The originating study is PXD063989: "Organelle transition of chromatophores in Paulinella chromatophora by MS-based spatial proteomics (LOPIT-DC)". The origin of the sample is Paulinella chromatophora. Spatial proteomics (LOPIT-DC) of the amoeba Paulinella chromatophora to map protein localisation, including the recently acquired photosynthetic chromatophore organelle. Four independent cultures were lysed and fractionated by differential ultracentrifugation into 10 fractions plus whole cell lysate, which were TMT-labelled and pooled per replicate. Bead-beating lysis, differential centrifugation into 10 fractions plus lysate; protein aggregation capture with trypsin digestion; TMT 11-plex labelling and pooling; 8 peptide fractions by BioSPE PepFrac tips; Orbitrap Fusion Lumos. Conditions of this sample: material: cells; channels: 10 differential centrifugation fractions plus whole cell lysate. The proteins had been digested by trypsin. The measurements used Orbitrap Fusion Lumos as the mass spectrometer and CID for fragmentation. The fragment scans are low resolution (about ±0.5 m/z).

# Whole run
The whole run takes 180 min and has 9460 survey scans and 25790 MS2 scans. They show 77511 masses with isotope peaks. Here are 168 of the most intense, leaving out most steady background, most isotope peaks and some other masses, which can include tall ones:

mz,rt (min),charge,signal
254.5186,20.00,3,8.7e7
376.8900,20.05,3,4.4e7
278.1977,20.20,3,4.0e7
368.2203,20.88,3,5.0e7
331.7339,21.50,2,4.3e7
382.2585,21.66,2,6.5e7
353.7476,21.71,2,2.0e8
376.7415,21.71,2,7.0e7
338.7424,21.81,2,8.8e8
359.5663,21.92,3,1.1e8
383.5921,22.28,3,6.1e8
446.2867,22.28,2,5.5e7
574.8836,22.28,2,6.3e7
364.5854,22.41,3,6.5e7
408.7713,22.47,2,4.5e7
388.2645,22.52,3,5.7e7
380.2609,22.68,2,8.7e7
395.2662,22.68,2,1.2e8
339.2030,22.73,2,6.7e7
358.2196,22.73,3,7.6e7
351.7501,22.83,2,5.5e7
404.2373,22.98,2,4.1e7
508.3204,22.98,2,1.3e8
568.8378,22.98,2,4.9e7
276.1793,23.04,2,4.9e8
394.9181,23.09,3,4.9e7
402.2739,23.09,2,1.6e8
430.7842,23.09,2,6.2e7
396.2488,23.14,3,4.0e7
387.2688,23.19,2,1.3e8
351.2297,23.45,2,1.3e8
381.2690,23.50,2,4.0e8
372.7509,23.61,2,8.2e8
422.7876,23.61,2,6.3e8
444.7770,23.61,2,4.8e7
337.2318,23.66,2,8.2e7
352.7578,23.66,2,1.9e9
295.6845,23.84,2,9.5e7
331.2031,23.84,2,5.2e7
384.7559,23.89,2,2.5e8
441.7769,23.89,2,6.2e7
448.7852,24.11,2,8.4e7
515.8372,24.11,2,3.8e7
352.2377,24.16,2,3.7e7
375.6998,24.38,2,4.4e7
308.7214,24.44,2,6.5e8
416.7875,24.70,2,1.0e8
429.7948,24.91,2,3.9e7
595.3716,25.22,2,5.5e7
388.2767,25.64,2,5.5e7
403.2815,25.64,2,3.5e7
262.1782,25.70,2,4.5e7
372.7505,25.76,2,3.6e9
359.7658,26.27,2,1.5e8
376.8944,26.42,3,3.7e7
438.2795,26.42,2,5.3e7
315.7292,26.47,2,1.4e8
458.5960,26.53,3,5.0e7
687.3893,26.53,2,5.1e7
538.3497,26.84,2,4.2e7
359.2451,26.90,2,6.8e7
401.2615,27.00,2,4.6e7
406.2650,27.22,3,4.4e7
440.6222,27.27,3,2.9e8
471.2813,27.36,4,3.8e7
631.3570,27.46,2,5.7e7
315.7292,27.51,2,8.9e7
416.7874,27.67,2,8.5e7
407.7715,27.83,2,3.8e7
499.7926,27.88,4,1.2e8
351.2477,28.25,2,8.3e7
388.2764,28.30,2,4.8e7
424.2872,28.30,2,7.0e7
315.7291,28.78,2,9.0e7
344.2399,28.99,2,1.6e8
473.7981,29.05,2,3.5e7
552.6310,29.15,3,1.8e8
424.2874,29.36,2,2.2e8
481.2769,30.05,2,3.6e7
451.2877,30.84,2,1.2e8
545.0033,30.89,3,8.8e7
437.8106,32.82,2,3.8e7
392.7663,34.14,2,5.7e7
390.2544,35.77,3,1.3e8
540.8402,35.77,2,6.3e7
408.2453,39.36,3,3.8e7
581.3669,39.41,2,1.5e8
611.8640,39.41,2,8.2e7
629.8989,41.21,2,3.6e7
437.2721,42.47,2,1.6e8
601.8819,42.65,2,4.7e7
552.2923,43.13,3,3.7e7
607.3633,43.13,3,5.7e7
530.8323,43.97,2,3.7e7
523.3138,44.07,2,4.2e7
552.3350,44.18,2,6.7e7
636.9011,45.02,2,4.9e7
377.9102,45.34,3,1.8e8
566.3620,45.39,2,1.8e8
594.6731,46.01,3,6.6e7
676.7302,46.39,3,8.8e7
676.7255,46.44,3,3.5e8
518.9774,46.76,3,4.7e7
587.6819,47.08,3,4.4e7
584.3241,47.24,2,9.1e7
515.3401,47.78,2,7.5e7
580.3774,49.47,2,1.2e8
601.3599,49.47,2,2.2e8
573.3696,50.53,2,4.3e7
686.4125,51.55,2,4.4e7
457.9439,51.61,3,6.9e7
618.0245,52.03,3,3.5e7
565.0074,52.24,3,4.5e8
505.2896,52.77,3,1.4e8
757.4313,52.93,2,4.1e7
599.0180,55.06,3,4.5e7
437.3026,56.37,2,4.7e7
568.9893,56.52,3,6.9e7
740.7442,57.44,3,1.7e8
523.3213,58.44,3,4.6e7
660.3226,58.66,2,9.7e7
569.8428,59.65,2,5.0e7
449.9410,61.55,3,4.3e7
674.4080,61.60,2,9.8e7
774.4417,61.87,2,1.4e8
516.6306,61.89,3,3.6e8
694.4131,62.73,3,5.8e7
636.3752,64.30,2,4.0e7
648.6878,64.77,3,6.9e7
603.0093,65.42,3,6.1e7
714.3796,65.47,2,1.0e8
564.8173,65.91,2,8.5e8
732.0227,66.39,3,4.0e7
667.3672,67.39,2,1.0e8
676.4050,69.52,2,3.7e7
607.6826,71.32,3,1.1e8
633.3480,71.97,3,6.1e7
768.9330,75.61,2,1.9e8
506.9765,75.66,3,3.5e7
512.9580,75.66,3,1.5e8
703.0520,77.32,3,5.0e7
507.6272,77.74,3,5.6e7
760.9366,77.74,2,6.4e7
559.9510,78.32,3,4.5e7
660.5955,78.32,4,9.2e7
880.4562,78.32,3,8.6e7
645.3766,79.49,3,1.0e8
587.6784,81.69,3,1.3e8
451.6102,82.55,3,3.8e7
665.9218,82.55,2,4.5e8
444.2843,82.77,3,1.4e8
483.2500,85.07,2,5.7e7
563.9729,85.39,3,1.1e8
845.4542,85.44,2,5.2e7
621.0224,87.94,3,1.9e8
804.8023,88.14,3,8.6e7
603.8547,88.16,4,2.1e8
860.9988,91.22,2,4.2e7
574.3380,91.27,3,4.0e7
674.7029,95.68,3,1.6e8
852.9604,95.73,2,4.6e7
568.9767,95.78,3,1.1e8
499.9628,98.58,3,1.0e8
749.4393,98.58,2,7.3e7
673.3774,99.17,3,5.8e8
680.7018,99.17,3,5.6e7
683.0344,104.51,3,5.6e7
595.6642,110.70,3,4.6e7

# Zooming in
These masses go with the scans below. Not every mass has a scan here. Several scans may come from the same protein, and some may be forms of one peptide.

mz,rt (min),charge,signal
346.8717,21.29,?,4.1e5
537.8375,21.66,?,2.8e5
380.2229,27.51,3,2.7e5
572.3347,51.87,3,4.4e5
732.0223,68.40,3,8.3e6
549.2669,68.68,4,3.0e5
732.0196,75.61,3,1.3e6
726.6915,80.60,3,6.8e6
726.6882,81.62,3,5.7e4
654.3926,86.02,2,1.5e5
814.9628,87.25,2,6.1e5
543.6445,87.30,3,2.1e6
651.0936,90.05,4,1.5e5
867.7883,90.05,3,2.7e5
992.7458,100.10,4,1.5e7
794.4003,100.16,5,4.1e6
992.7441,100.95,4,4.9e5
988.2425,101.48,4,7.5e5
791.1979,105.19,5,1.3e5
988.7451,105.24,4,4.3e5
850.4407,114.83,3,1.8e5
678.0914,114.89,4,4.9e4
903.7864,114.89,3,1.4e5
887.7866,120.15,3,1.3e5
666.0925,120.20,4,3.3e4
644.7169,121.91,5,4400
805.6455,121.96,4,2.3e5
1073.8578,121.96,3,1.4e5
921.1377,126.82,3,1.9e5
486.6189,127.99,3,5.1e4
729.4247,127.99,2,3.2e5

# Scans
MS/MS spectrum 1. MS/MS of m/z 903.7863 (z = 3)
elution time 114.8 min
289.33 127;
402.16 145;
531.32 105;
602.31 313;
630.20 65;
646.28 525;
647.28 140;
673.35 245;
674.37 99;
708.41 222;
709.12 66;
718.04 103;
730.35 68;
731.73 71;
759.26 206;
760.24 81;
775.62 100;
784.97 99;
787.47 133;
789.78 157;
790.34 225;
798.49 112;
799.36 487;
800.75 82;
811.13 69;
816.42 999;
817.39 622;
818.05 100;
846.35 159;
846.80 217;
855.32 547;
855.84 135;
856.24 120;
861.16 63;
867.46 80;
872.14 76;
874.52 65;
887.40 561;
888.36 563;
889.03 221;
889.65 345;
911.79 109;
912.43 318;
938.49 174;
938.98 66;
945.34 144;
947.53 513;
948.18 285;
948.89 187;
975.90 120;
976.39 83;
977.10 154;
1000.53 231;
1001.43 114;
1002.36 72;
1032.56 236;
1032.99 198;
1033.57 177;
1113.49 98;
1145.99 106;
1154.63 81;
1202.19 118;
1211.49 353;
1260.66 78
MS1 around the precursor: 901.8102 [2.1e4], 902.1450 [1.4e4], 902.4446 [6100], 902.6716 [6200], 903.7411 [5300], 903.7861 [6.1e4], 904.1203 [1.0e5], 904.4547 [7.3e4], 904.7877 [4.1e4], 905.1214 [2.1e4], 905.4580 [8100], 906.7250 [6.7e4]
Assigned peaks: 402.16 (y(3) +INR), 531.32 (y(4) +E), 646.28 (y(5) +D), 759.26 (y(6) +L), 816.42 (y(7) +G), 887.40 (y(8) +A), 1000.53 (y(9) +L), 1113.49 (y(10) +L), 602.31 (b(3) +(tmt)-C(cam)LV), 673.35 (b(4) +A), 730.35 (b(5) +G), 787.47 (b(6) +G), 888.36 (b(7) +T), 945.34 (b(8) +G), 855.32 (b(14)++), 912.43 (b(15)++ +L), 947.53 (b(16)++ +A), 975.90 (b(17)++ +G), 1032.56 (b(18)++ +L), 1154.63 (b(20)++ +DE), 1211.49 (b(21)++ +I), 708.41 (b(12)-H2O++), 789.78 (b(13)-H2O++), 846.35 (b(14)-H2O++), 938.49 (b(16)-H2O++), 1202.19 (b(21)-H2O++), 799.36 (b(13)++ or y(7)-NH3), 647.28 (y(5) M+1), 674.37 (b(4) M+1), 760.24 (y(6) M+1), 817.39 (y(7) M+1), 1001.43 (y(9) M+1)
Best hit: (tmt)-C(cam)LVAGGTGPM(ox)DEYLLAGLDEINR (confidence 99%)
Source protein: Phycocyanin, alpha subunit (cpcA, B1X533, Paulinella chromatophora)

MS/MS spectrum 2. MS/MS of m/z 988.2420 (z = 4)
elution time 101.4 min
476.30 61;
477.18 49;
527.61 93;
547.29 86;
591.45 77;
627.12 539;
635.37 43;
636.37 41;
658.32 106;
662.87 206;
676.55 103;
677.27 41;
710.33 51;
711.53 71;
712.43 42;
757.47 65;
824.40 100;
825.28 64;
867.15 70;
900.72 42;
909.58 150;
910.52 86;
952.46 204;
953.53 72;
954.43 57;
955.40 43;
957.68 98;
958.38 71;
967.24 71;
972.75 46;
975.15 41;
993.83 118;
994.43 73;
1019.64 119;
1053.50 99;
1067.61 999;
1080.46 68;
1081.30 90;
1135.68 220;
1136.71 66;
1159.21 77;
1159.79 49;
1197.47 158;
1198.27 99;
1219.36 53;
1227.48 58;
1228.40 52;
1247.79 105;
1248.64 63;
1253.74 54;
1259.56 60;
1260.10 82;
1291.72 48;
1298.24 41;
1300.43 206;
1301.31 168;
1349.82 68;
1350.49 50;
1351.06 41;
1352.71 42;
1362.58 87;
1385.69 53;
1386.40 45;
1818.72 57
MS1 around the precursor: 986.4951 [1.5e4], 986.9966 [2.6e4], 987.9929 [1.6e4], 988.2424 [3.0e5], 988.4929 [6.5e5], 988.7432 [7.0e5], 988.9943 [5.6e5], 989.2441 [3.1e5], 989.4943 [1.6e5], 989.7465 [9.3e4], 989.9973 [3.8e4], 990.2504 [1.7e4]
Assigned peaks: 476.30 (y(4)), 547.29 (y(5) +A), 710.33 (y(6) +Y), 824.40 (y(7) +N), 952.46 (y(9) +GA), 1080.46 (y(10) +Q), 1227.48 (y(11) +M(ox)), 909.58 (y(16)++), 1300.43 (y(20)++), 1349.82 (y(21)++ +V), 658.32 (b(4)), 757.47 (b(5) +V), 1053.50 (b(9)), 627.12 (b(11)++ +QA), 676.55 (b(12)++ +V), 993.83 (b(15)++ +YNK(tmt)), 1197.47 (b(18)++ +FPY), 1247.79 (b(19)++ +T), 1298.24 (b(20)++ +T), 1362.58 (b(21)++ +Q), 825.28 (y(7) M+1), 953.53 (y(9) M+1), 1228.40 (y(11) M+1)
Best hit: (tmt)-ADELVN(-nh3)GAAQAVYNK(tmt)FPYTTQM(ox)QGANYASDVR (confidence 65%)
Source protein: Phycocyanin, alpha subunit (cpcA, B1X533, Paulinella chromatophora), if the peptide is right

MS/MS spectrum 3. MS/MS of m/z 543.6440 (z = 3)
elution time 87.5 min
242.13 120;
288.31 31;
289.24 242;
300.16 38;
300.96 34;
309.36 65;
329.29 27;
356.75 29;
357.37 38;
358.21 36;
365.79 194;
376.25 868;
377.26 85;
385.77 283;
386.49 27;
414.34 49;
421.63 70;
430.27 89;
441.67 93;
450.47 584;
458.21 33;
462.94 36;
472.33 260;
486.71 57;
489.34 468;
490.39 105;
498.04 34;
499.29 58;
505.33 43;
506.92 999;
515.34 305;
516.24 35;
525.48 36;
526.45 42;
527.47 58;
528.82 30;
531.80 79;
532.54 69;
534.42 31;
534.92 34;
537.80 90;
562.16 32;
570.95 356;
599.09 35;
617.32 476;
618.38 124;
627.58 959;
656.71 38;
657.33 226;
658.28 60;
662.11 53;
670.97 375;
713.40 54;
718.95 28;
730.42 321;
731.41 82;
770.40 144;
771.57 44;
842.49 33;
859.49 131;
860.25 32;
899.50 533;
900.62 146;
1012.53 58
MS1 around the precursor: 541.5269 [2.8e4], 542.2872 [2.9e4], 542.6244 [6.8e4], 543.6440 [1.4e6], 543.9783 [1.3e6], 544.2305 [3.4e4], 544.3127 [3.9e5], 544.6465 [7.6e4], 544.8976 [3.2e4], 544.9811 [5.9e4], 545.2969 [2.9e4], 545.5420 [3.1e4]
Assigned peaks: 289.24 (y(2) +NR), 376.25 (y(3) +S), 489.34 (y(4) +L), 617.32 (y(5) +Q), 730.42 (y(6) +L), 365.79 (y(6)++), 859.49 (y(7) +E), 430.27 (y(7)++), 486.71 (y(8)++ +L), 414.34 (b(2) +(tmt)-AI), 657.33 (b(4) +EN), 770.40 (b(5) +L), 385.77 (b(5)++), 899.50 (b(6) +E), 450.47 (b(6)++), 1012.53 (b(7) +L), 506.92 (b(7)++), 570.95 (b(8)++ +Q), 627.58 (b(9)++ +L), 670.97 (b(10)++ +S), 472.33 (y(4)-NH3), 713.40 (y(6)-NH3), 515.34 (a(3)), 537.80 (precursor-H2O+++), 377.26 (y(3) M+1), 490.39 (y(4) M+1), 618.38 (y(5) M+1), 658.28 (b(4) M+1), 731.41 (y(6) M+1), 771.57 (b(5) M+1), 900.62 (b(6) M+1)
Best hit: (tmt)-AIENLELQLSNR (confidence 99%)
Source protein: Transaldolase (PCC_0888, B1X5S8, Paulinella chromatophora)

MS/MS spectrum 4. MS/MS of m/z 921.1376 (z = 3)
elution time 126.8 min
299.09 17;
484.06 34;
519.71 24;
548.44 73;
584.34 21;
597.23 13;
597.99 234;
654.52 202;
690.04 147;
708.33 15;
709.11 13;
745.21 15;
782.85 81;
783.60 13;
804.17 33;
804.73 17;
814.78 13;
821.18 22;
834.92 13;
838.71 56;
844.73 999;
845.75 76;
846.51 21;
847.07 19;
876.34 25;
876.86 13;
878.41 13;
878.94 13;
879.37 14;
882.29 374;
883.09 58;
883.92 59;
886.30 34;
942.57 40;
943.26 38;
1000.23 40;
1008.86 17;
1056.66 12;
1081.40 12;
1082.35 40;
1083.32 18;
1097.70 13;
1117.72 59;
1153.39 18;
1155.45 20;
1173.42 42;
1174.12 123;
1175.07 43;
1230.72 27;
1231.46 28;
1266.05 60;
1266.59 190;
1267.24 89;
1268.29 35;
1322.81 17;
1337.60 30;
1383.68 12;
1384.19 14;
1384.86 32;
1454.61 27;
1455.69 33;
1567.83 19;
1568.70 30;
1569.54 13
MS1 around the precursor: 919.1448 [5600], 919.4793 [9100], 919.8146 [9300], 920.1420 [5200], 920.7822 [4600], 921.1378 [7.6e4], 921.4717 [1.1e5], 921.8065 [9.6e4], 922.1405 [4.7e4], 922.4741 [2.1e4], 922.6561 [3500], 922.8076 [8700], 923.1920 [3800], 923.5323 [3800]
Assigned peaks: 1383.68 (y(12)), 1454.61 (y(13) +A), 1567.83 (y(14) +I), 1231.46 (y(24)++), 519.71 (b(9)++), 548.44 (b(10)++ +G), 597.99 (b(11)++ +V), 654.52 (b(12)++ +I), 690.04 (b(13)++ +A), 942.57 (b(17)++), 1000.23 (b(18)++ +D), 1230.72 (b(22)++), 1266.59 (b(23)++ +A), 844.73 (b(23)+++), 882.29 (b(24)+++ +L)
Best hit: (tmt)-ANHGVSGDAGVIANN(deam)YIDYAINALV (confidence 50%); alternatively (tmt)-ANHGVSGDAGVIAN(deam)NYIDYAINALV (confidence 45%)
The fragments leave the site open.
Source protein: Phycocyanin, alpha subunit (cpcA, B1X533, Paulinella chromatophora)

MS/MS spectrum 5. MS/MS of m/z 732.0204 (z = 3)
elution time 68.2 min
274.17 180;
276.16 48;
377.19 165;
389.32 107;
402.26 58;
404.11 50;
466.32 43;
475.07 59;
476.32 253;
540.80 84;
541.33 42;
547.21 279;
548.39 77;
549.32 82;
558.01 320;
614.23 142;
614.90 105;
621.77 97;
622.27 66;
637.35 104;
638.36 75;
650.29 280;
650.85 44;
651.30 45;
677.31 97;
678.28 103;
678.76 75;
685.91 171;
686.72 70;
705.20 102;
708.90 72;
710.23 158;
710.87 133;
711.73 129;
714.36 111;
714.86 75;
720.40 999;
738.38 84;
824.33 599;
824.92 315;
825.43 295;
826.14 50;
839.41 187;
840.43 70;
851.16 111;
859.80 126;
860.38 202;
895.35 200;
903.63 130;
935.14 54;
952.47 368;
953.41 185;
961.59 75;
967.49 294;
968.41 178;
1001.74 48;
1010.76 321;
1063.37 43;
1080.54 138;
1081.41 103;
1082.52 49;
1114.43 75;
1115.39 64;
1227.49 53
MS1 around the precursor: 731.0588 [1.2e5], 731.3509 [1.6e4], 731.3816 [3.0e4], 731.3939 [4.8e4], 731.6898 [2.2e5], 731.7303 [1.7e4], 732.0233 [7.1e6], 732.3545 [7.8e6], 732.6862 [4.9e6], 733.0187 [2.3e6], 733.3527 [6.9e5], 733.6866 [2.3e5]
Assigned peaks: 274.17 (y(2) +VR), 389.32 (y(3) +D), 476.32 (y(4) +S), 547.21 (y(5) +A), 710.23 (y(6) +Y), 824.33 (y(7) +N), 895.35 (y(8) +A), 952.47 (y(9) +G), 1080.54 (y(10) +Q), 540.80 (y(10)++), 1227.49 (y(11) +M(ox)), 614.23 (y(11)++), 678.28 (y(12)++ +Q), 377.19 (b(1) +(tmt)-F), 637.35 (b(3) +PY), 738.38 (b(4) +T), 839.41 (b(5) +T), 967.49 (b(6) +Q), 1114.43 (b(7) +M(ox)), 558.01 (b(7)++), 621.77 (b(8)++ +Q), 650.29 (b(9)++ +G), 685.91 (b(10)++ +A), 860.38 (b(13)++ +NYA), 903.63 (b(14)++ +S), 1010.76 (b(16)++ +DV), 548.39 (y(5) M+1), 840.43 (b(5) M+1), 953.41 (y(9) M+1), 968.41 (b(6) M+1), 1081.41 (y(10) M+1), 1115.39 (b(7) M+1)
Best hit: (tmt)-FPYTTQM(ox)QGANYASDVR (confidence 99%)
Source protein: Phycocyanin, alpha subunit (cpcA, B1X533, Paulinella chromatophora)

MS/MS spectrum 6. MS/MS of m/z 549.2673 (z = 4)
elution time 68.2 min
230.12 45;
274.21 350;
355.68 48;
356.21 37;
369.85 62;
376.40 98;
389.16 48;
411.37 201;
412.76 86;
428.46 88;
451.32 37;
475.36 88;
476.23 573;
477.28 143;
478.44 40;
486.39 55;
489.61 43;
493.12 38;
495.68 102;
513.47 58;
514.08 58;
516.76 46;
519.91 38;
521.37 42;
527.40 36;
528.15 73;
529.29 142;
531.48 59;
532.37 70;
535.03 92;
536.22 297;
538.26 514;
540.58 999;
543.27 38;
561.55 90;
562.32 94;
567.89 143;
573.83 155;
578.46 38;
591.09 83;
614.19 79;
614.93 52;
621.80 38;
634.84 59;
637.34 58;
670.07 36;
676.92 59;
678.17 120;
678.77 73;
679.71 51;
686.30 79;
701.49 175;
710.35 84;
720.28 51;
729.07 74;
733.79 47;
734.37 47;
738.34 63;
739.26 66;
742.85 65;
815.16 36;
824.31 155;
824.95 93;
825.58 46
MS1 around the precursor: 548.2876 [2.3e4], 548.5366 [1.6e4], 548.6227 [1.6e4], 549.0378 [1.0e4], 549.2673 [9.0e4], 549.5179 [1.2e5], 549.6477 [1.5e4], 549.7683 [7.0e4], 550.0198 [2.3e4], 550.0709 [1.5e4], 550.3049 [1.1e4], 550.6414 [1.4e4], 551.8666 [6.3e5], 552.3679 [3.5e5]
Same neutral mass as scan 5, in a different charge state and at about the same time. Shared peaks include scan 5's b(4), y(2), y(3), y(4), y(6), y(7), y(10)++ and y(12)++.
Assigned peaks: 274.21 (y(2) +VR), 389.16 (y(3) +D), 476.23 (y(4) +S), 710.35 (y(6) +YA), 824.31 (y(7) +N), 412.76 (y(7)++), 540.58 (y(10)++ +QGA), 678.17 (y(12)++ +QM(ox)), 637.34 (b(3) +(tmt)-FPY), 738.34 (b(4) +T), 529.29 (y(5)-H2O), 477.28 (y(4) M+1)
Best hit: (tmt)-FPYTTQM(ox)QGANYASDVR (confidence 99%)
Source protein: Phycocyanin, alpha subunit (cpcA, B1X533, Paulinella chromatophora)

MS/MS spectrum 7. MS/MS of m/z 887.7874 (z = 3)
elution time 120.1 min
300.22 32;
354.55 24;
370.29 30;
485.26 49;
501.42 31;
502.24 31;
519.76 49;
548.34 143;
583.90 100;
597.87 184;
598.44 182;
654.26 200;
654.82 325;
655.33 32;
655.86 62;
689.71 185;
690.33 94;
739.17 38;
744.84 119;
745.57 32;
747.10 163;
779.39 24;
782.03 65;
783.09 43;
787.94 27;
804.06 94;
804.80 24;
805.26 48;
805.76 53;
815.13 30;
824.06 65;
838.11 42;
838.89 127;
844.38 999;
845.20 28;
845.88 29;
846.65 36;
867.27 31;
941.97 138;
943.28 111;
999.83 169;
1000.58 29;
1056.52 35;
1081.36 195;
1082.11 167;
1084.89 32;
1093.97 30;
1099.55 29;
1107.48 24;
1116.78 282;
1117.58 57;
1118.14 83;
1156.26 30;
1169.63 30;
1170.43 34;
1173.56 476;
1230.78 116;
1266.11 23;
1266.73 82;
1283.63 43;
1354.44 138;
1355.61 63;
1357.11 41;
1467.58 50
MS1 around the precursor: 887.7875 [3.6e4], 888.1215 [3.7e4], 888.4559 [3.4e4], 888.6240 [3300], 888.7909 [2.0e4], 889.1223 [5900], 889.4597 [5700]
Assigned peaks: 501.42 (y(5)), 779.39 (y(7) +DY), 1169.63 (y(10) +NYI), 1283.63 (y(11) +N), 1354.44 (y(12) +A), 1467.58 (y(13) +I), 519.76 (b(9)++), 548.34 (b(10)++ +G), 597.87 (b(11)++ +V), 654.82 (b(12)++ +I), 689.71 (b(13)++ +A), 747.10 (b(14)++ +N), 804.06 (b(15)++ +N), 941.97 (b(17)++ +YI), 999.83 (b(18)++ +D), 1081.36 (b(19)++ +Y), 1116.78 (b(20)++ +A), 1173.56 (b(21)++ +I), 300.22 (y(3)-NH3), 1266.73 (y(11)-NH3), 1355.61 (y(12) M+1)
Best hit: (tmt)-ANHGVSGDAGVIANNYIDYAINAL (confidence 99%)
Source protein: Phycocyanin, alpha subunit (cpcA, B1X533, Paulinella chromatophora)

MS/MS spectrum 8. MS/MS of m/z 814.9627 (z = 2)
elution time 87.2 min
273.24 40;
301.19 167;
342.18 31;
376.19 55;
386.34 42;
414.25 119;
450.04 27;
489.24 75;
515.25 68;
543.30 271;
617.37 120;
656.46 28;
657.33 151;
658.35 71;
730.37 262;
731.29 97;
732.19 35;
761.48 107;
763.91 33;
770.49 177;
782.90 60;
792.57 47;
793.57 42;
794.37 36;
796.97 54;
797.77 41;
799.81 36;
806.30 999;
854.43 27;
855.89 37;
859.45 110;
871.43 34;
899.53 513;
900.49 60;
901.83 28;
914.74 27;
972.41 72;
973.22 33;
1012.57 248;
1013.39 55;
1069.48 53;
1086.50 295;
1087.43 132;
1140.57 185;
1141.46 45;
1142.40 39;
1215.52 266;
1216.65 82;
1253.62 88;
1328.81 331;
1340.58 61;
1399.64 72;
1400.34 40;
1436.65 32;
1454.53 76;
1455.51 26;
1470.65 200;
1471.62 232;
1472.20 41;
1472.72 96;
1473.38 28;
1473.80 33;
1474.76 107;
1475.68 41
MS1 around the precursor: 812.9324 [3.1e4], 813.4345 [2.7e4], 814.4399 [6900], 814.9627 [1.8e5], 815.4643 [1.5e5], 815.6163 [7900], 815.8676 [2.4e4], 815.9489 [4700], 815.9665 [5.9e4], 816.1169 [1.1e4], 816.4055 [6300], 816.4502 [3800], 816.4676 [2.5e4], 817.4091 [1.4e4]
Same neutral mass as scan 3, in a different charge state and at about the same time. Shared peaks include scan 3's b(5), b(6), b(7), y(3), y(4), y(5), y(6) and y(7).
Assigned peaks: 376.19 (y(3) +SNR), 489.24 (y(4) +L), 617.37 (y(5) +Q), 730.37 (y(6) +L), 859.45 (y(7) +E), 972.41 (y(8) +L), 1086.50 (y(9) +N), 1215.52 (y(10) +E), 1328.81 (y(11) +I), 301.19 (b(1) +(tmt)-A), 414.25 (b(2) +I), 543.30 (b(3) +E), 657.33 (b(4) +N), 770.49 (b(5) +L), 899.53 (b(6) +E), 1012.57 (b(7) +L), 1140.57 (b(8) +Q), 1253.62 (b(9) +L), 1340.58 (b(10) +S), 1069.48 (y(9)-NH3), 273.24 (a(1)), 386.34 (a(2)), 515.25 (a(3)), 871.43 (a(6)), 806.30 (precursor-H2O++), 658.35 (b(4) M+1), 731.29 (y(6) M+1), 900.49 (b(6) M+1), 973.22 (y(8) M+1), 1013.39 (b(7) M+1), 1087.43 (y(9) M+1), 1141.46 (b(8) M+1), 1216.65 (y(10) M+1)
Best hit: (tmt)-AIENLELQLSNR (confidence 99%)
Source protein: Transaldolase (PCC_0888, B1X5S8, Paulinella chromatophora)

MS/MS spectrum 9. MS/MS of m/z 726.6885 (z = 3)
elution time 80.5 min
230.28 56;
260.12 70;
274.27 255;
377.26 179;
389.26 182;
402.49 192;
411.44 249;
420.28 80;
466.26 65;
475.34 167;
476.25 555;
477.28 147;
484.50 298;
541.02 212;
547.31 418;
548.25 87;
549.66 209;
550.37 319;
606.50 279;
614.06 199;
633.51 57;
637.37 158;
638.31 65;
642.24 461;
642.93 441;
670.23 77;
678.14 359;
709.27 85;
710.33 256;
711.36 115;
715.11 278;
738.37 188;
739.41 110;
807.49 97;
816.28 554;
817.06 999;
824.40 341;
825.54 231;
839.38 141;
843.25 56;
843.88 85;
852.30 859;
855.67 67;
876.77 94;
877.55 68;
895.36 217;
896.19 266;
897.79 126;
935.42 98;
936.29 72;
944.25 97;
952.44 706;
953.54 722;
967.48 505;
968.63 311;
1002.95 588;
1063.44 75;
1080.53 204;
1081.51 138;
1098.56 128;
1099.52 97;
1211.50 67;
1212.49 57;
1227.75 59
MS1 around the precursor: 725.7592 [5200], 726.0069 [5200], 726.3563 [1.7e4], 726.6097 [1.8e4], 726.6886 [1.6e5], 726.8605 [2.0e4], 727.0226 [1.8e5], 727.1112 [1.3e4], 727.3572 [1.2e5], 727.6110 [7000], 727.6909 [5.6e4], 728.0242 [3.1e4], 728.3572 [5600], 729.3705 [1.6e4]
Compared with scan 5, the neutral mass is about 16.00 Da lighter. Shared peaks include scan 5's y(3), y(4), y(5), y(6), y(7), y(9), y(10) and y(10)++. Shifted by that mass, divided by the ion's charge: that scan's b(7) to 1098.56, b(8)++ to 614.06, b(9)++ to 642.24, b(10)++ to 678.14, b(13)++ to 852.30.
Assigned peaks: 389.26 (y(3) +DVR), 476.25 (y(4) +S), 547.31 (y(5) +A), 710.33 (y(6) +Y), 824.40 (y(7) +N), 952.44 (y(9) +GA), 1080.53 (y(10) +Q), 541.02 (y(10)++), 1211.50 (y(11) +M), 606.50 (y(11)++), 670.23 (y(12)++ +Q), 377.26 (b(1) +(tmt)-F), 637.37 (b(3) +PY), 738.37 (b(4) +T), 839.38 (b(5) +T), 420.28 (b(5)++), 967.48 (b(6) +Q), 1098.56 (b(7) +M), 614.06 (b(8)++ +Q), 642.24 (b(9)++ +G), 678.14 (b(10)++ +A), 816.28 (b(12)++ +NY), 852.30 (b(13)++ +A), 1002.95 (b(16)++ +SDV), 935.42 (y(9)-NH3), 1063.44 (y(10)-NH3), 633.51 (b(9)-H2O++), 274.27 (y(2) or y(5)++), 895.36 (y(8) or b(14)++), 477.28 (y(4) M+1), 548.25 (y(5) M+1), 638.31 (b(3) M+1), 711.36 (y(6) M+1), 739.41 (b(4) M+1), 825.54 (y(7) M+1), 936.29 (y(9)-NH3 M+1), 968.63 (b(6) M+1), 1099.52 (b(7) M+1), 1212.49 (y(11) M+1)
Best hit: (tmt)-FPYTTQMQGANYASDVR (confidence 99%)
Source protein: Phycocyanin, alpha subunit (cpcA, B1X533, Paulinella chromatophora)

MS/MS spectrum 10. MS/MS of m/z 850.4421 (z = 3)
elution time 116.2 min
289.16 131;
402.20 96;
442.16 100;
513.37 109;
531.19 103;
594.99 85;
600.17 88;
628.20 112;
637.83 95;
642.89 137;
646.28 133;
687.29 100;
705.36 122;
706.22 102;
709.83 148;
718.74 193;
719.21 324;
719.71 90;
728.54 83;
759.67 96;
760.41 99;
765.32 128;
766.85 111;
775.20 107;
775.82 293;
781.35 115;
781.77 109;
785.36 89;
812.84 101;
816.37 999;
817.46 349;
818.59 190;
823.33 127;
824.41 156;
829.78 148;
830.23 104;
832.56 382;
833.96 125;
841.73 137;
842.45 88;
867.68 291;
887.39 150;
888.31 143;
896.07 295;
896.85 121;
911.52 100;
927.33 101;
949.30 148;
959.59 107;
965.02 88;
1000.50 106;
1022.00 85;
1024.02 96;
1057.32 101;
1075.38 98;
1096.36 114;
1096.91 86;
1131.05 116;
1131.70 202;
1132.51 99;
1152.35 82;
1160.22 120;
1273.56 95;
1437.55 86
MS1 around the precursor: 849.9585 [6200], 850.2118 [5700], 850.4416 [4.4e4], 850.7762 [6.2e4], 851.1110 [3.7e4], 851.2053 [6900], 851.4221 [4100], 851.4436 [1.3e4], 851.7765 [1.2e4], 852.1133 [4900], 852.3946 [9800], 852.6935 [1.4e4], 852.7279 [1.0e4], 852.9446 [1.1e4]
Relative to scan 1, the neutral mass is about 160.03 Da lighter. Shared peaks include that scan's y(3), y(4), y(5), y(7), y(8) and y(9). Moved by the same mass, divided by the ion's charge: that scan's b(3) to 442.16 (b(2) here), b(4) to 513.37 (b(3) here), b(7) to 728.54 (b(6) here), b(8) to 785.36 (b(7) here), b(16)++ to 867.68 (b(15)++ here).
Assigned peaks: 289.16 (y(2) +NR), 402.20 (y(3) +I), 531.19 (y(4) +E), 646.28 (y(5) +D), 816.37 (y(7) +GL), 887.39 (y(8) +A), 1000.50 (y(9) +L), 911.52 (y(16)++), 442.16 (b(2) +(tmt)-LV), 513.37 (b(3) +A), 728.54 (b(6) +GGT), 785.36 (b(7) +G), 1273.56 (b(11)), 719.21 (b(12)++ +Y), 775.82 (b(13)++ +L), 867.68 (b(15)++ +LA), 896.07 (b(16)++ +G), 1131.05 (b(20)++), 709.83 (b(12)-H2O++), 628.20 (y(5)-H2O or b(11)-H2O++), 817.46 (y(7) M+1)
Best hit: (tmt)-LVAGGTGPM(ox)DEYLLAGLDEINR (confidence 99%)
Source protein: Phycocyanin, alpha subunit (cpcA, B1X533, Paulinella chromatophora)

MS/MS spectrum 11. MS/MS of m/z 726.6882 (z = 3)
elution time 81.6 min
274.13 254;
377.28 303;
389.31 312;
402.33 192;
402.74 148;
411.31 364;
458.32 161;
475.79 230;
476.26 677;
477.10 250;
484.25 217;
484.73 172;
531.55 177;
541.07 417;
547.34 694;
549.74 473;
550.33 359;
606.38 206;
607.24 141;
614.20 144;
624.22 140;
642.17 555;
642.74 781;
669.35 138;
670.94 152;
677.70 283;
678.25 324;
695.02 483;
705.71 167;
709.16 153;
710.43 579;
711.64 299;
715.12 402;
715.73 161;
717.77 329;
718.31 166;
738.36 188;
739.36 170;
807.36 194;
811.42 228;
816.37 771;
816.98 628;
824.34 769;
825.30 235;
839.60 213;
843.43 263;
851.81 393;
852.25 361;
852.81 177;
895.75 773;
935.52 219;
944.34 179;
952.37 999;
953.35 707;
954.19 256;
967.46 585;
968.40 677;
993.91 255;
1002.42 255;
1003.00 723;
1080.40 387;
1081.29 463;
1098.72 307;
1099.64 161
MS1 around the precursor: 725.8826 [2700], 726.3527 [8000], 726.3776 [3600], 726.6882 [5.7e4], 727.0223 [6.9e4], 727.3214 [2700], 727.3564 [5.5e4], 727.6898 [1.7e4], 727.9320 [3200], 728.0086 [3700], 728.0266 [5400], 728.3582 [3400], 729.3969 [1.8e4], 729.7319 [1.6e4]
Same precursor as scan 9. Shared peaks include scan 9's y(4), y(5), y(6), y(7), y(9), y(10), y(10)++ and y(11)++.
Assigned peaks: 274.13 (y(2) +VR), 389.31 (y(3) +D), 476.26 (y(4) +S), 547.34 (y(5) +A), 710.43 (y(6) +Y), 824.34 (y(7) +N), 952.37 (y(9) +GA), 1080.40 (y(10) +Q), 541.07 (y(10)++), 606.38 (y(11)++ +M), 377.28 (b(1) +(tmt)-F), 738.36 (b(4) +PYT), 839.60 (b(5) +T), 967.46 (b(6) +Q), 1098.72 (b(7) +M), 614.20 (b(8)++ +Q), 642.74 (b(9)++ +G), 678.25 (b(10)++ +A), 816.37 (b(12)++ +NY), 851.81 (b(13)++ +A), 895.75 (b(14)++ +S), 1002.42 (b(16)++ +DV), 811.42 (a(5)), 807.36 (y(7)-NH3 or b(12)-H2O++), 477.10 (y(4) M+1), 825.30 (y(7) M+1), 953.35 (y(9) M+1), 1099.64 (b(7) M+1)
Best hit: (tmt)-FPYTTQMQGANYASDVR (confidence 99%)
Source protein: Phycocyanin, alpha subunit (cpcA, B1X533, Paulinella chromatophora)

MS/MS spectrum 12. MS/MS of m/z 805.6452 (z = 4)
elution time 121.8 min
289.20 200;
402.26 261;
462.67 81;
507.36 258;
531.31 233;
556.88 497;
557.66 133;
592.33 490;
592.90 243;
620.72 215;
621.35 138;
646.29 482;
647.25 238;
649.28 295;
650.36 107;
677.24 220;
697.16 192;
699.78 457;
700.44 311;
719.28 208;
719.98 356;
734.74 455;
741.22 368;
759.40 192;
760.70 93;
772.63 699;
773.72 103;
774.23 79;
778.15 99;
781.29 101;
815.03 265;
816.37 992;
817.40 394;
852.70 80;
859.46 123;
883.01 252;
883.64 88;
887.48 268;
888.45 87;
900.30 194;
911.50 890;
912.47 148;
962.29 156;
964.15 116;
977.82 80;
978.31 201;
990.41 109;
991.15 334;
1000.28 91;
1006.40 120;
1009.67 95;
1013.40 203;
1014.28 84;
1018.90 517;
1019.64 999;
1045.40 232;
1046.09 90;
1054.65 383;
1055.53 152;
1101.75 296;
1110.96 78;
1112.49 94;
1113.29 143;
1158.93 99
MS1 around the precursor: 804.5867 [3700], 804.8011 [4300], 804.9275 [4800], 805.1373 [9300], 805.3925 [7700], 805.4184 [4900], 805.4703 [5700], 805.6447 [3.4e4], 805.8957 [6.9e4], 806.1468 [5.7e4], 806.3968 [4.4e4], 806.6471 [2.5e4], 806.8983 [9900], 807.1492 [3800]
Compared with scan 1, this peptide measures about 510.21 Da heavier. The peaks in common include that scan's y(3), y(4), y(5), y(6), y(7) and y(8). Shifted by that mass: that scan's b(3) to 1112.49 (b(7) here).
Assigned peaks: 289.20 (y(2) +NR), 402.26 (y(3) +I), 531.31 (y(4) +E), 646.29 (y(5) +D), 759.40 (y(6) +L), 816.37 (y(7) +G), 887.48 (y(8) +A), 883.01 (y(15)++), 911.50 (y(16)++ +G), 962.29 (y(17)++ +T), 990.41 (y(18)++ +G), 1018.90 (y(19)++ +G), 1054.65 (y(20)++ +A), 900.30 (b(5)), 1013.40 (b(6) +L), 1112.49 (b(7) +V), 1110.96 (b(18)++), 1101.75 (b(18)-H2O++), 647.25 (y(5) M+1), 817.40 (y(7) M+1), 888.45 (y(8) M+1), 1014.28 (b(6) M+1)
Best hit: (tmt)-M(ox)VTYC(cam)LVAGGTGPM(ox)DEYLLAGLDEINR (confidence 99%)
Source protein: Phycocyanin, alpha subunit (cpcA, B1X533, Paulinella chromatophora)

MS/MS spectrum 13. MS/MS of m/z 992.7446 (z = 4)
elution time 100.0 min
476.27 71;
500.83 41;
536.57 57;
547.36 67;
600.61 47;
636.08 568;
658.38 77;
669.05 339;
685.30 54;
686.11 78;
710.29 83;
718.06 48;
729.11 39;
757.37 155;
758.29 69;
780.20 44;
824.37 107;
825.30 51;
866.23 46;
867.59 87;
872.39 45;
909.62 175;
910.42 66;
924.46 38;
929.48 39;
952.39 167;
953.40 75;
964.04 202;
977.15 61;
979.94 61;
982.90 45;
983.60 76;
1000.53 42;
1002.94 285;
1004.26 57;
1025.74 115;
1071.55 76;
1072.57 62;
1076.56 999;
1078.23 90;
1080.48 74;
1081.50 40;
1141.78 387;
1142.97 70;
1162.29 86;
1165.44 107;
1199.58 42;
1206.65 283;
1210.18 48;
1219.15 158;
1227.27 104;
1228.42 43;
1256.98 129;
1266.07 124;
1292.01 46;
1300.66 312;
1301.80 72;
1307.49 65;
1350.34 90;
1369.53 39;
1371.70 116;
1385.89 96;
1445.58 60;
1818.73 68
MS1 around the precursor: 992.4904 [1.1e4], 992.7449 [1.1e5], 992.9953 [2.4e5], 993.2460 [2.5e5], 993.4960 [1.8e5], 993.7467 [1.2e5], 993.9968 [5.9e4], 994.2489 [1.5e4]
Relative to scan 6, this peptide measures about 1773.91 Da heavier. Recurring here: that scan's y(4), y(6) and y(7).
Assigned peaks: 476.27 (y(4)), 547.36 (y(5) +A), 710.29 (y(6) +Y), 824.37 (y(7) +N), 952.39 (y(9) +GA), 1080.48 (y(10) +Q), 909.62 (y(16)++), 982.90 (y(17)++ +F), 1141.78 (y(29)+++), 658.38 (b(4)), 757.37 (b(5) +V), 872.39 (b(6) +N(deam)), 929.48 (b(7) +G), 1000.53 (b(8) +A), 1071.55 (b(9) +A), 1199.58 (b(10) +Q), 636.08 (b(11)++ +A), 1369.53 (b(12) +V), 1002.94 (b(15)++ +YNK(tmt)), 1076.56 (b(16)++ +F), 1256.98 (b(19)++ +PYT), 1371.70 (b(21)++ +TQ), 758.29 (b(5) M+1), 825.30 (y(7) M+1), 953.40 (y(9) M+1), 1072.57 (b(9) M+1), 1081.50 (y(10) M+1)
Best hit: (tmt)-ADELVN(deam)GAAQAVYNK(tmt)FPYTTQM(ox)QGANYASDVR (confidence 98%)
Source protein: Phycocyanin, alpha subunit (cpcA, B1X533, Paulinella chromatophora)

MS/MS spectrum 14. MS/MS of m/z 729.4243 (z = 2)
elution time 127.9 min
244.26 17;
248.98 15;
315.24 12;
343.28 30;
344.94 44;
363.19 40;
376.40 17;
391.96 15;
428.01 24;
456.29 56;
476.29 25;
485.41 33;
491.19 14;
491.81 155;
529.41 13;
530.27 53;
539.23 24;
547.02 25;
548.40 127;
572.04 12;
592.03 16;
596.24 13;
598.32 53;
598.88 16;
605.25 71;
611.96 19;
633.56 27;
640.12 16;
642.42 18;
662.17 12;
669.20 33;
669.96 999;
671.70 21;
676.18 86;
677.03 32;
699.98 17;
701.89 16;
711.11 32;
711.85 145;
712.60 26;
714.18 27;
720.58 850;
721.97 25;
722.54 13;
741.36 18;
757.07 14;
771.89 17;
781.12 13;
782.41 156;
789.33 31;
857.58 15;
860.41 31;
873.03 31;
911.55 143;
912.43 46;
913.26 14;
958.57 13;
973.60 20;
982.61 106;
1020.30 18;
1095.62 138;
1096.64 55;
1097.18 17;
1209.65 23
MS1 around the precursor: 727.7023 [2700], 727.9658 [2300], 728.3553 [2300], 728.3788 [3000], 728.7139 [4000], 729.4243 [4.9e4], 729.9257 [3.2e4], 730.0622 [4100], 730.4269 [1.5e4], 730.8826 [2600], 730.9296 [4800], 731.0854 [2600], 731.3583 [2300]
Assigned peaks: 363.19 (y(3) +NET), 476.29 (y(4) +L), 547.02 (y(5) +A), 676.18 (y(6) +E), 789.33 (y(7) +L), 860.41 (y(8) +A), 973.60 (y(9) +I), 343.28 (b(1) +(tmt)-I), 485.41 (b(3) +AA), 598.32 (b(4) +I), 669.20 (b(5) +A), 782.41 (b(6) +L), 911.55 (b(7) +E), 982.61 (b(8) +A), 1095.62 (b(9) +L), 1209.65 (b(10) +N), 344.94 (y(3)-H2O), 530.27 (y(5)-NH3), 720.58 (precursor-H2O++), 677.03 (y(6) M+1), 912.43 (b(7) M+1), 1096.64 (b(9) M+1)
Best hit: (tmt)-IAAIALEALNET (confidence 99%)
Source protein: Mg-protoporphyrin IX chelatase (chlD, B1X4R5, Paulinella chromatophora)

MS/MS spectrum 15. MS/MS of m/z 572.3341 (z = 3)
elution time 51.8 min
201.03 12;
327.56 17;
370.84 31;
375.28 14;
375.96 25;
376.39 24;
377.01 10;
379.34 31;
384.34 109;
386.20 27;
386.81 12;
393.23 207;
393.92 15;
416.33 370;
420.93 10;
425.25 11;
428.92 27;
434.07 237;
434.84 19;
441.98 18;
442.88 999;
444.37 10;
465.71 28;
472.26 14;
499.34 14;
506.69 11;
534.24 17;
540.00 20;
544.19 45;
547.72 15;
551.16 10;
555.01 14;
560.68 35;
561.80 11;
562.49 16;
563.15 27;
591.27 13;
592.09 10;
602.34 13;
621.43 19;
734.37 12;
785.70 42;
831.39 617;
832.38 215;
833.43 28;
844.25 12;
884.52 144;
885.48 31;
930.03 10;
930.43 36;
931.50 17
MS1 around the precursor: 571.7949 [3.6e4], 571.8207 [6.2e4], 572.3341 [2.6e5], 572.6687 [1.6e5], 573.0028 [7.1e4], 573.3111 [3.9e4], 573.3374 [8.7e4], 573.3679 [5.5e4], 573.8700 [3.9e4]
Assigned peaks: 831.39 (y(7)), 416.33 (y(7)++), 930.43 (y(8) +V), 465.71 (y(8)++), 393.23 (b(5)++), 884.52 (b(6) +V), 442.88 (b(6)++), 384.34 (b(5)-H2O++), 434.07 (b(6)-H2O++ or b(6)-NH3++), 832.38 (y(7) M+1), 885.48 (b(6) M+1), 931.50 (y(8) M+1)
Best hit: K(tmt)LNSLVPISTEER (confidence 85%)
Source protein: Transaldolase (PCC_0888, B1X5S8, Paulinella chromatophora)

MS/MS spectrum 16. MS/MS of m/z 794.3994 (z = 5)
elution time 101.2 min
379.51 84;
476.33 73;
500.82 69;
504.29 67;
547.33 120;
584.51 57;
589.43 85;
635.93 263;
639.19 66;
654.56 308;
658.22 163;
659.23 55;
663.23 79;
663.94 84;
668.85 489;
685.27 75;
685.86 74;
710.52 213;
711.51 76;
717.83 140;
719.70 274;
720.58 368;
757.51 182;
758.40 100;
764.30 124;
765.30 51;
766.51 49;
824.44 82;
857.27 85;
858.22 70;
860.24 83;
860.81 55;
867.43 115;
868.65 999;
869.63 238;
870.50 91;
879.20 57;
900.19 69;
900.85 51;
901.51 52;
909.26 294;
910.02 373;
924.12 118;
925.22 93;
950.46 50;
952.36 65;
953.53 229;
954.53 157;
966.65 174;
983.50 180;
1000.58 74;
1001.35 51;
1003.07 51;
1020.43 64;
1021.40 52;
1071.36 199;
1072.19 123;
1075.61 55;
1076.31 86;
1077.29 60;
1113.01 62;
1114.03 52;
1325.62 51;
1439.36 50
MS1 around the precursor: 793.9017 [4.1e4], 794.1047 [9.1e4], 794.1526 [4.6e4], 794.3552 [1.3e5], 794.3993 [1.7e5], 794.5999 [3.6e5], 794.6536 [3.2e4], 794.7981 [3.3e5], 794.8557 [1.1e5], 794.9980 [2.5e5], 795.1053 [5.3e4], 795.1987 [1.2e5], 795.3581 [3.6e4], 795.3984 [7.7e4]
The same neutral mass as scan 13, in a different charge state. Recurring here: that scan's b(11)++, b(16)++, y(4), y(5), y(6), y(7), y(9) and y(16)++.
Assigned peaks: 476.33 (y(4)), 547.33 (y(5) +A), 710.52 (y(6) +Y), 824.44 (y(7) +N), 952.36 (y(9) +GA), 909.26 (y(16)++), 867.43 (y(20)+++), 924.12 (y(22)+++ +AV), 966.65 (y(23)+++ +Q), 658.22 (b(4)), 757.51 (b(5) +V), 379.51 (b(5)++), 1000.58 (b(8) +N(deam)GA), 635.93 (b(11)++ +AQA), 1076.31 (b(16)++), 1071.36 (y(27)+++ or b(9)), 659.23 (b(4) M+1), 711.51 (y(6) M+1), 758.40 (b(5) M+1)
Best hit: (tmt)-ADELVN(deam)GAAQAVYNK(tmt)FPYTTQM(ox)QGANYASDVR (confidence 80%)
Source protein: Phycocyanin, alpha subunit (cpcA, B1X533, Paulinella chromatophora), if the peptide is right

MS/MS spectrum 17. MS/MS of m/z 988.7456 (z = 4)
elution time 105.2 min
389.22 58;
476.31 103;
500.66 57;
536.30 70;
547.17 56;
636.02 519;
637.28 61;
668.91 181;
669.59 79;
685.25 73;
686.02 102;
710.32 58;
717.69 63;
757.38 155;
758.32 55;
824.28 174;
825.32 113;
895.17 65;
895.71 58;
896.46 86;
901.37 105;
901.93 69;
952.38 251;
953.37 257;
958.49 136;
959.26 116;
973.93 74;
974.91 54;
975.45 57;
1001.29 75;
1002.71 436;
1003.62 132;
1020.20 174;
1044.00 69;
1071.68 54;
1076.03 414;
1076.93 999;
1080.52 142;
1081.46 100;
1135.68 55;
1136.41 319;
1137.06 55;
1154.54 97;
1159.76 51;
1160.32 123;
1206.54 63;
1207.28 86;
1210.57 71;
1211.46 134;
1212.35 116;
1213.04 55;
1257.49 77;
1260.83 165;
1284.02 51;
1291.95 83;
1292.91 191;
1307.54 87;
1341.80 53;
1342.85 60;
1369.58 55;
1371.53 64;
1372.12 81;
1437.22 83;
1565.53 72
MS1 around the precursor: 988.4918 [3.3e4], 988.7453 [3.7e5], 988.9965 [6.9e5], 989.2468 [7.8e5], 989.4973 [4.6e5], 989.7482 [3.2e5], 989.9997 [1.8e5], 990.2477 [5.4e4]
Against scan 13, this peptide measures about 16.00 Da lighter. The peaks in common include scan 13's b(12), b(15)++, y(4), y(5), y(6), y(7), y(9) and y(10). Moved by the same mass, divided by the ion's charge: scan 13's y(16)++ to 901.37, y(29)+++ to 1136.41.
Assigned peaks: 389.22 (y(3) +DVR), 476.31 (y(4) +S), 547.17 (y(5) +A), 710.32 (y(6) +Y), 824.28 (y(7) +N), 952.38 (y(9) +GA), 1080.52 (y(10) +Q), 1211.46 (y(11) +M), 901.37 (y(16)++), 1210.57 (y(19)++ +NK(tmt)F), 1291.95 (y(20)++ +Y), 1136.41 (y(29)+++), 757.38 (b(5)), 636.02 (b(11)++), 1369.58 (b(12) +V), 1002.71 (b(15)++ +YNK(tmt)), 1076.03 (b(16)++ +F), 1206.54 (b(18)++ +PY), 1307.54 (b(20)++ +TT), 1437.22 (b(22)++ +QM), 758.32 (b(5) M+1), 825.32 (y(7) M+1), 1081.46 (y(10) M+1), 1212.35 (y(11) M+1)
Best hit: (tmt)-ADELVN(deam)GAAQAVYNK(tmt)FPYTTQMQGANYASDVR (confidence 90%)
Source protein: Phycocyanin, alpha subunit (cpcA, B1X533, Paulinella chromatophora)

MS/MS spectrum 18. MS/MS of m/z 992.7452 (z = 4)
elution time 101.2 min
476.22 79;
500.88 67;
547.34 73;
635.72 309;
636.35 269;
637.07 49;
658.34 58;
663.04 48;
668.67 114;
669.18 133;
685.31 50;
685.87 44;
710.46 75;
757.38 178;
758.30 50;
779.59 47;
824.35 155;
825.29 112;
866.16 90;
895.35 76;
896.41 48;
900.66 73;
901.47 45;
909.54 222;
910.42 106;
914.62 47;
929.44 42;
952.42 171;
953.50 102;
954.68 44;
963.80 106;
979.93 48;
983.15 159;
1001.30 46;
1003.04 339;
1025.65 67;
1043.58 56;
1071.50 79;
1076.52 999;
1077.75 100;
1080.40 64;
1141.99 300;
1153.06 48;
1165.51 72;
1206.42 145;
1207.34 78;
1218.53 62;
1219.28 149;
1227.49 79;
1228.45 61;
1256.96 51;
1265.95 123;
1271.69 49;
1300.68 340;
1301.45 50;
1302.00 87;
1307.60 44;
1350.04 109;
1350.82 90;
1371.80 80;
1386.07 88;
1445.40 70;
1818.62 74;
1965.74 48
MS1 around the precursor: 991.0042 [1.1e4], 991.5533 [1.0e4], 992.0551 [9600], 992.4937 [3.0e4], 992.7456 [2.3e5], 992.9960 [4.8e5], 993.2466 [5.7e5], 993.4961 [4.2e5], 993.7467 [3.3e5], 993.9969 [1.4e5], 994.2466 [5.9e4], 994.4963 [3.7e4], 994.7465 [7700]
The same precursor as scan 13. Recurring here: that scan's y(5), y(6), y(7), y(9), y(10), y(16)++, y(17)++ and y(29)+++.
Assigned peaks: 476.22 (y(4)), 547.34 (y(5) +A), 710.46 (y(6) +Y), 824.35 (y(7) +N), 895.35 (y(8) +A), 952.42 (y(9) +G), 1080.40 (y(10) +Q), 1227.49 (y(11) +M(ox)), 779.59 (y(14)++ +TTQ), 909.54 (y(16)++ +PY), 983.15 (y(17)++ +F), 1218.53 (y(19)++ +NK(tmt)), 1350.04 (y(21)++ +VY), 1141.99 (y(29)+++), 658.34 (b(4)), 757.38 (b(5) +V), 929.44 (b(7) +N(deam)G), 1071.50 (b(9) +AA), 635.72 (b(11)++ +QA), 1003.04 (b(15)++), 1076.52 (b(16)++ +F), 1206.42 (b(18)++ +PY), 1256.96 (b(19)++ +T), 1043.58 (a(9)), 758.30 (b(5) M+1), 896.41 (y(8) M+1), 953.50 (y(9) M+1), 1228.45 (y(11) M+1)
Best hit: (tmt)-ADELVN(deam)GAAQAVYNK(tmt)FPYTTQM(ox)QGANYASDVR (confidence 95%)
Source protein: Phycocyanin, alpha subunit (cpcA, B1X533, Paulinella chromatophora)

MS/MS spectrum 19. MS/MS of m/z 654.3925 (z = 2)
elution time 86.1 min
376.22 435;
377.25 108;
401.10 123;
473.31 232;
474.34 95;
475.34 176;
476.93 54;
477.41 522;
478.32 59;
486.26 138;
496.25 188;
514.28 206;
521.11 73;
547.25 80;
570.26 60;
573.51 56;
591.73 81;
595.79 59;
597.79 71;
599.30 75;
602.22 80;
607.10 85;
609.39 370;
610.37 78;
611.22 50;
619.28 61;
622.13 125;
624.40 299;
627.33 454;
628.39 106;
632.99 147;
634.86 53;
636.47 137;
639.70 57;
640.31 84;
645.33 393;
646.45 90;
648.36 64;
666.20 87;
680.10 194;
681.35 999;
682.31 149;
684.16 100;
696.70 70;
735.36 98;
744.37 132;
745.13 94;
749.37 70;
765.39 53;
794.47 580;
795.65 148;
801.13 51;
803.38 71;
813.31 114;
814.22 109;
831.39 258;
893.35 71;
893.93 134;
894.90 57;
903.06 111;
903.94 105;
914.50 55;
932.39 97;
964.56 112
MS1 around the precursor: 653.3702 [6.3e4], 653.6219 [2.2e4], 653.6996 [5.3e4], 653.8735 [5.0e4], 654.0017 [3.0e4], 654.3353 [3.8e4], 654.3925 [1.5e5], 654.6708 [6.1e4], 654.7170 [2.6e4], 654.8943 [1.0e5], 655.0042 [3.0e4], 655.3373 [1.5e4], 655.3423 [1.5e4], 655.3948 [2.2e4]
Assigned peaks: 376.22 (y(1) +K(tmt)), 477.41 (y(2) +T), 624.40 (y(3) +F), 681.35 (y(4) +G), 794.47 (y(5) +L), 964.56 (y(7) +GI), 547.25 (y(8)++ +E), 597.79 (y(9)++ +T), 401.10 (b(4)), 514.28 (b(5) +I), 627.33 (b(6) +L), 831.39 (b(8) +GF), 932.39 (b(9) +T), 496.25 (b(5)-H2O), 609.39 (b(6)-H2O), 914.50 (b(9)-H2O), 486.26 (a(5)), 599.30 (a(6)), 645.33 (precursor-H2O++), 377.25 (y(1) M+1), 478.32 (y(2) M+1), 610.37 (b(6)-H2O M+1), 628.39 (b(6) M+1), 682.31 (y(4) M+1), 795.65 (y(5) M+1)
Best hit: LTEGILGFTK(tmt) (confidence 99%)
Source protein: Transaldolase (PCC_0888, B1X5S8, Paulinella chromatophora)

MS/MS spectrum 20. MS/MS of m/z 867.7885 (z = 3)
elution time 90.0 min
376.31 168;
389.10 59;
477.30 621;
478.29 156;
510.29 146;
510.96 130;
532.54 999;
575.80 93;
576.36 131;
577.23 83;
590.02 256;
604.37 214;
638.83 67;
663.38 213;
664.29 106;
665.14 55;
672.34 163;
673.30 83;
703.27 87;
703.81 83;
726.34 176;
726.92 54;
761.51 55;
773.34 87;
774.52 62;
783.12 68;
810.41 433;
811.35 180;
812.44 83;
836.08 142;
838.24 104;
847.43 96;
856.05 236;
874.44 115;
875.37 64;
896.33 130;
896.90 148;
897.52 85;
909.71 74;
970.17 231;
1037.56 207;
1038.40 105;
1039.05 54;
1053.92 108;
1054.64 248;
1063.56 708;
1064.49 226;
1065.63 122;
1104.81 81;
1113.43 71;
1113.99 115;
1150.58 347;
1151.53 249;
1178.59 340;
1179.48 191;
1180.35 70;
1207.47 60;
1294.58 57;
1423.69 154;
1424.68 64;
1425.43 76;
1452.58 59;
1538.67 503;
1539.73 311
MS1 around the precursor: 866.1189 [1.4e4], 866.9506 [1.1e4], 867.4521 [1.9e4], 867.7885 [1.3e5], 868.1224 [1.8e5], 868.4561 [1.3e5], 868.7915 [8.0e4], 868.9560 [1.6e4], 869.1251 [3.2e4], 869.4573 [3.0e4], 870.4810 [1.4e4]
Assigned peaks: 376.31 (y(1) +K(tmt)), 477.30 (y(2) +T), 576.36 (y(3) +V), 663.38 (y(4) +S), 810.41 (y(5) +M(ox)), 1063.56 (y(8) +PGV), 532.54 (y(8)++), 1178.59 (y(9) +D), 590.02 (y(9)++), 726.34 (y(12)++ +GSE), 783.12 (y(13)++ +L), 672.34 (b(5)), 773.34 (b(6) +T), 874.44 (b(7) +T), 1037.56 (b(8) +Y), 1150.58 (b(9) +L), 575.80 (b(9)++), 1207.47 (b(10) +G), 604.37 (b(10)++), 1294.58 (b(11) +S), 1423.69 (b(12) +E), 1538.67 (b(13) +D), 896.90 (b(16)++ +PGV), 970.17 (b(17)++ +M(ox)), 1113.99 (b(20)++ +SVT), 638.83 (b(11)-H2O++), 703.27 (b(12)-H2O++), 478.29 (y(2) M+1), 664.29 (y(4) M+1), 673.30 (b(5) M+1), 811.35 (y(5) M+1), 875.37 (b(7) M+1), 1038.40 (b(8) M+1), 1064.49 (y(8) M+1), 1151.53 (b(9) M+1), 1179.48 (y(9) M+1), 1424.68 (b(12) M+1), 1539.73 (b(13) M+1)
Best hit: (tmt)-ANSGITTYLGSEDPGVM(ox)SVTK(tmt) (confidence 99%)
Source protein: Transaldolase (PCC_0888, B1X5S8, Paulinella chromatophora)

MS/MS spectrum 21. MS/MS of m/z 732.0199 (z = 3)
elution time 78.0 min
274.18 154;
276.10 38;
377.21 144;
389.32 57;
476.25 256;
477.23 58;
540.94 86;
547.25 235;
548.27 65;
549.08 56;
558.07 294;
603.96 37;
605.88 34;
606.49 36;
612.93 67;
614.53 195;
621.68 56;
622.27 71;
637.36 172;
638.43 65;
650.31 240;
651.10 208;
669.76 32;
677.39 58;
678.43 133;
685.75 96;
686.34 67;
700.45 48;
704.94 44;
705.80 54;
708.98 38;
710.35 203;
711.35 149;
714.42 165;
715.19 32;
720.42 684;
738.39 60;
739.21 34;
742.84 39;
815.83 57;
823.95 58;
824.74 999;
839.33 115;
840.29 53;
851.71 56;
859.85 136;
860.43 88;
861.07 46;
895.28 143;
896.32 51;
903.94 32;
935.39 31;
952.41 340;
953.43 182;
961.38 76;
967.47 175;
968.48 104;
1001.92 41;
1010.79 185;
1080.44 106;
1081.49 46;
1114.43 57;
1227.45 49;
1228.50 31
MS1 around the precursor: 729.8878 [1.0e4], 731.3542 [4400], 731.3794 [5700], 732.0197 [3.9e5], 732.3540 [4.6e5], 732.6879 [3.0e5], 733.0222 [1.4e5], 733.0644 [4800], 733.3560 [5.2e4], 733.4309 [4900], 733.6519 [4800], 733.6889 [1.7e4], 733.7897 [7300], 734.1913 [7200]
Same precursor as scan 5, but 10 min later. Recurring here: scan 5's y(6), y(8), y(9), y(10), y(10)++, y(11), y(11)++ and y(12)++.
Assigned peaks: 274.18 (y(2) +VR), 389.32 (y(3) +D), 476.25 (y(4) +S), 547.25 (y(5) +A), 710.35 (y(6) +Y), 895.28 (y(8) +AN), 952.41 (y(9) +G), 1080.44 (y(10) +Q), 540.94 (y(10)++), 1227.45 (y(11) +M(ox)), 614.53 (y(11)++), 678.43 (y(12)++ +Q), 377.21 (b(1) +(tmt)-F), 637.36 (b(3) +PY), 738.39 (b(4) +T), 839.33 (b(5) +T), 967.47 (b(6) +Q), 1114.43 (b(7) +M(ox)), 621.68 (b(8)++ +Q), 650.31 (b(9)++ +G), 685.75 (b(10)++ +A), 742.84 (b(11)++ +N), 824.74 (b(12)++ +Y), 859.85 (b(13)++ +A), 1010.79 (b(16)++ +SDV), 935.39 (y(9)-NH3), 720.42 (b(4)-H2O or y(13)-NH3++), 477.23 (y(4) M+1), 548.27 (y(5) M+1), 638.43 (b(3) M+1), 739.21 (b(4) M+1), 840.29 (b(5) M+1), 896.32 (y(8) M+1), 953.43 (y(9) M+1), 968.48 (b(6) M+1), 1081.49 (y(10) M+1), 1228.50 (y(11) M+1)
Best hit: (tmt)-FPYTTQM(ox)QGANYASDVR (confidence 99%)
Source protein: Phycocyanin, alpha subunit (cpcA, B1X533, Paulinella chromatophora)

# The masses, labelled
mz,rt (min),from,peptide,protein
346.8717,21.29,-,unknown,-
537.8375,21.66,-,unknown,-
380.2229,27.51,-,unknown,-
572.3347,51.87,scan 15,K(tmt)LNSLVPISTEER,Transaldolase (B1X5S8)
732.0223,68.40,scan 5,(tmt)-FPYTTQM(ox)QGANYASDVR,cpcA
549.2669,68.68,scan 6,(tmt)-FPYTTQM(ox)QGANYASDVR,cpcA
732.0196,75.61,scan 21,(tmt)-FPYTTQM(ox)QGANYASDVR,cpcA
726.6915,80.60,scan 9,(tmt)-FPYTTQMQGANYASDVR,cpcA
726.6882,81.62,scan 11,(tmt)-FPYTTQMQGANYASDVR,cpcA
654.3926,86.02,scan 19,LTEGILGFTK(tmt),Transaldolase (B1X5S8)
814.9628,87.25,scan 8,(tmt)-AIENLELQLSNR,Transaldolase (B1X5S8)
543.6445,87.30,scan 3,(tmt)-AIENLELQLSNR,Transaldolase (B1X5S8)
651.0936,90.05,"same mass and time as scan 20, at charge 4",(tmt)-ANSGITTYLGSEDPGVM(ox)SVTK(tmt),Transaldolase (B1X5S8)
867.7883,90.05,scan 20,(tmt)-ANSGITTYLGSEDPGVM(ox)SVTK(tmt),Transaldolase (B1X5S8)
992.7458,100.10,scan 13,(tmt)-ADELVN(deam)GAAQAVYNK(tmt)FPYTTQM(ox)QGANYASDVR,cpcA
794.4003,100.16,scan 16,(tmt)-ADELVN(deam)GAAQAVYNK(tmt)FPYTTQM(ox)QGANYASDVR (uncertain),"cpcA, if the peptide is right"
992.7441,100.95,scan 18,(tmt)-ADELVN(deam)GAAQAVYNK(tmt)FPYTTQM(ox)QGANYASDVR,cpcA
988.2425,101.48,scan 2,(tmt)-ADELVN(-nh3)GAAQAVYNK(tmt)FPYTTQM(ox)QGANYASDVR (uncertain),"cpcA, if the peptide is right"
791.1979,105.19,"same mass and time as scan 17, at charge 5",(tmt)-ADELVN(deam)GAAQAVYNK(tmt)FPYTTQMQGANYASDVR,cpcA
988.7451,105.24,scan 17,(tmt)-ADELVN(deam)GAAQAVYNK(tmt)FPYTTQMQGANYASDVR,cpcA
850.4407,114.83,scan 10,(tmt)-LVAGGTGPM(ox)DEYLLAGLDEINR,cpcA
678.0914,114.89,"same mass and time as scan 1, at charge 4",(tmt)-C(cam)LVAGGTGPM(ox)DEYLLAGLDEINR,cpcA
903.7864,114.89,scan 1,(tmt)-C(cam)LVAGGTGPM(ox)DEYLLAGLDEINR,cpcA
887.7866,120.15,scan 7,(tmt)-ANHGVSGDAGVIANNYIDYAINAL,cpcA
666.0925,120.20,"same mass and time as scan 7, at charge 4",(tmt)-ANHGVSGDAGVIANNYIDYAINAL,cpcA
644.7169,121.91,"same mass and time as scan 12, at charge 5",(tmt)-M(ox)VTYC(cam)LVAGGTGPM(ox)DEYLLAGLDEINR,cpcA
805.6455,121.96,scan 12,(tmt)-M(ox)VTYC(cam)LVAGGTGPM(ox)DEYLLAGLDEINR,cpcA
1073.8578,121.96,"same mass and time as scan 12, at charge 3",(tmt)-M(ox)VTYC(cam)LVAGGTGPM(ox)DEYLLAGLDEINR,cpcA
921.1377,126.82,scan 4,(tmt)-ANHGVSGDAGVIANN(deam)YIDYAINALV (site uncertain),cpcA
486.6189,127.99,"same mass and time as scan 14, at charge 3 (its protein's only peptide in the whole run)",(tmt)-IAAIALEALNET,chlD (rests on one peptide)
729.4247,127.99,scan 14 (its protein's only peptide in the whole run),(tmt)-IAAIALEALNET,chlD (rests on one peptide)

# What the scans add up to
- Scans 1, 4, 5, 6, 7, 9, 10, 11, 12, 13, 17, 18 and 21: 7 peptides of Phycocyanin, alpha subunit (cpcA, B1X533, Paulinella chromatophora). These scans cover residues 48-79, 94-120 and 138-162 of its 162 residues. Scans 2 and 16 may belong here too.
- Scans 3, 8, 15, 19 and 20: 4 peptides of Transaldolase (PCC_0888, B1X5S8, Paulinella chromatophora). These scans cover residues 191-211, 265-277 and 299-320 of its 325 residues.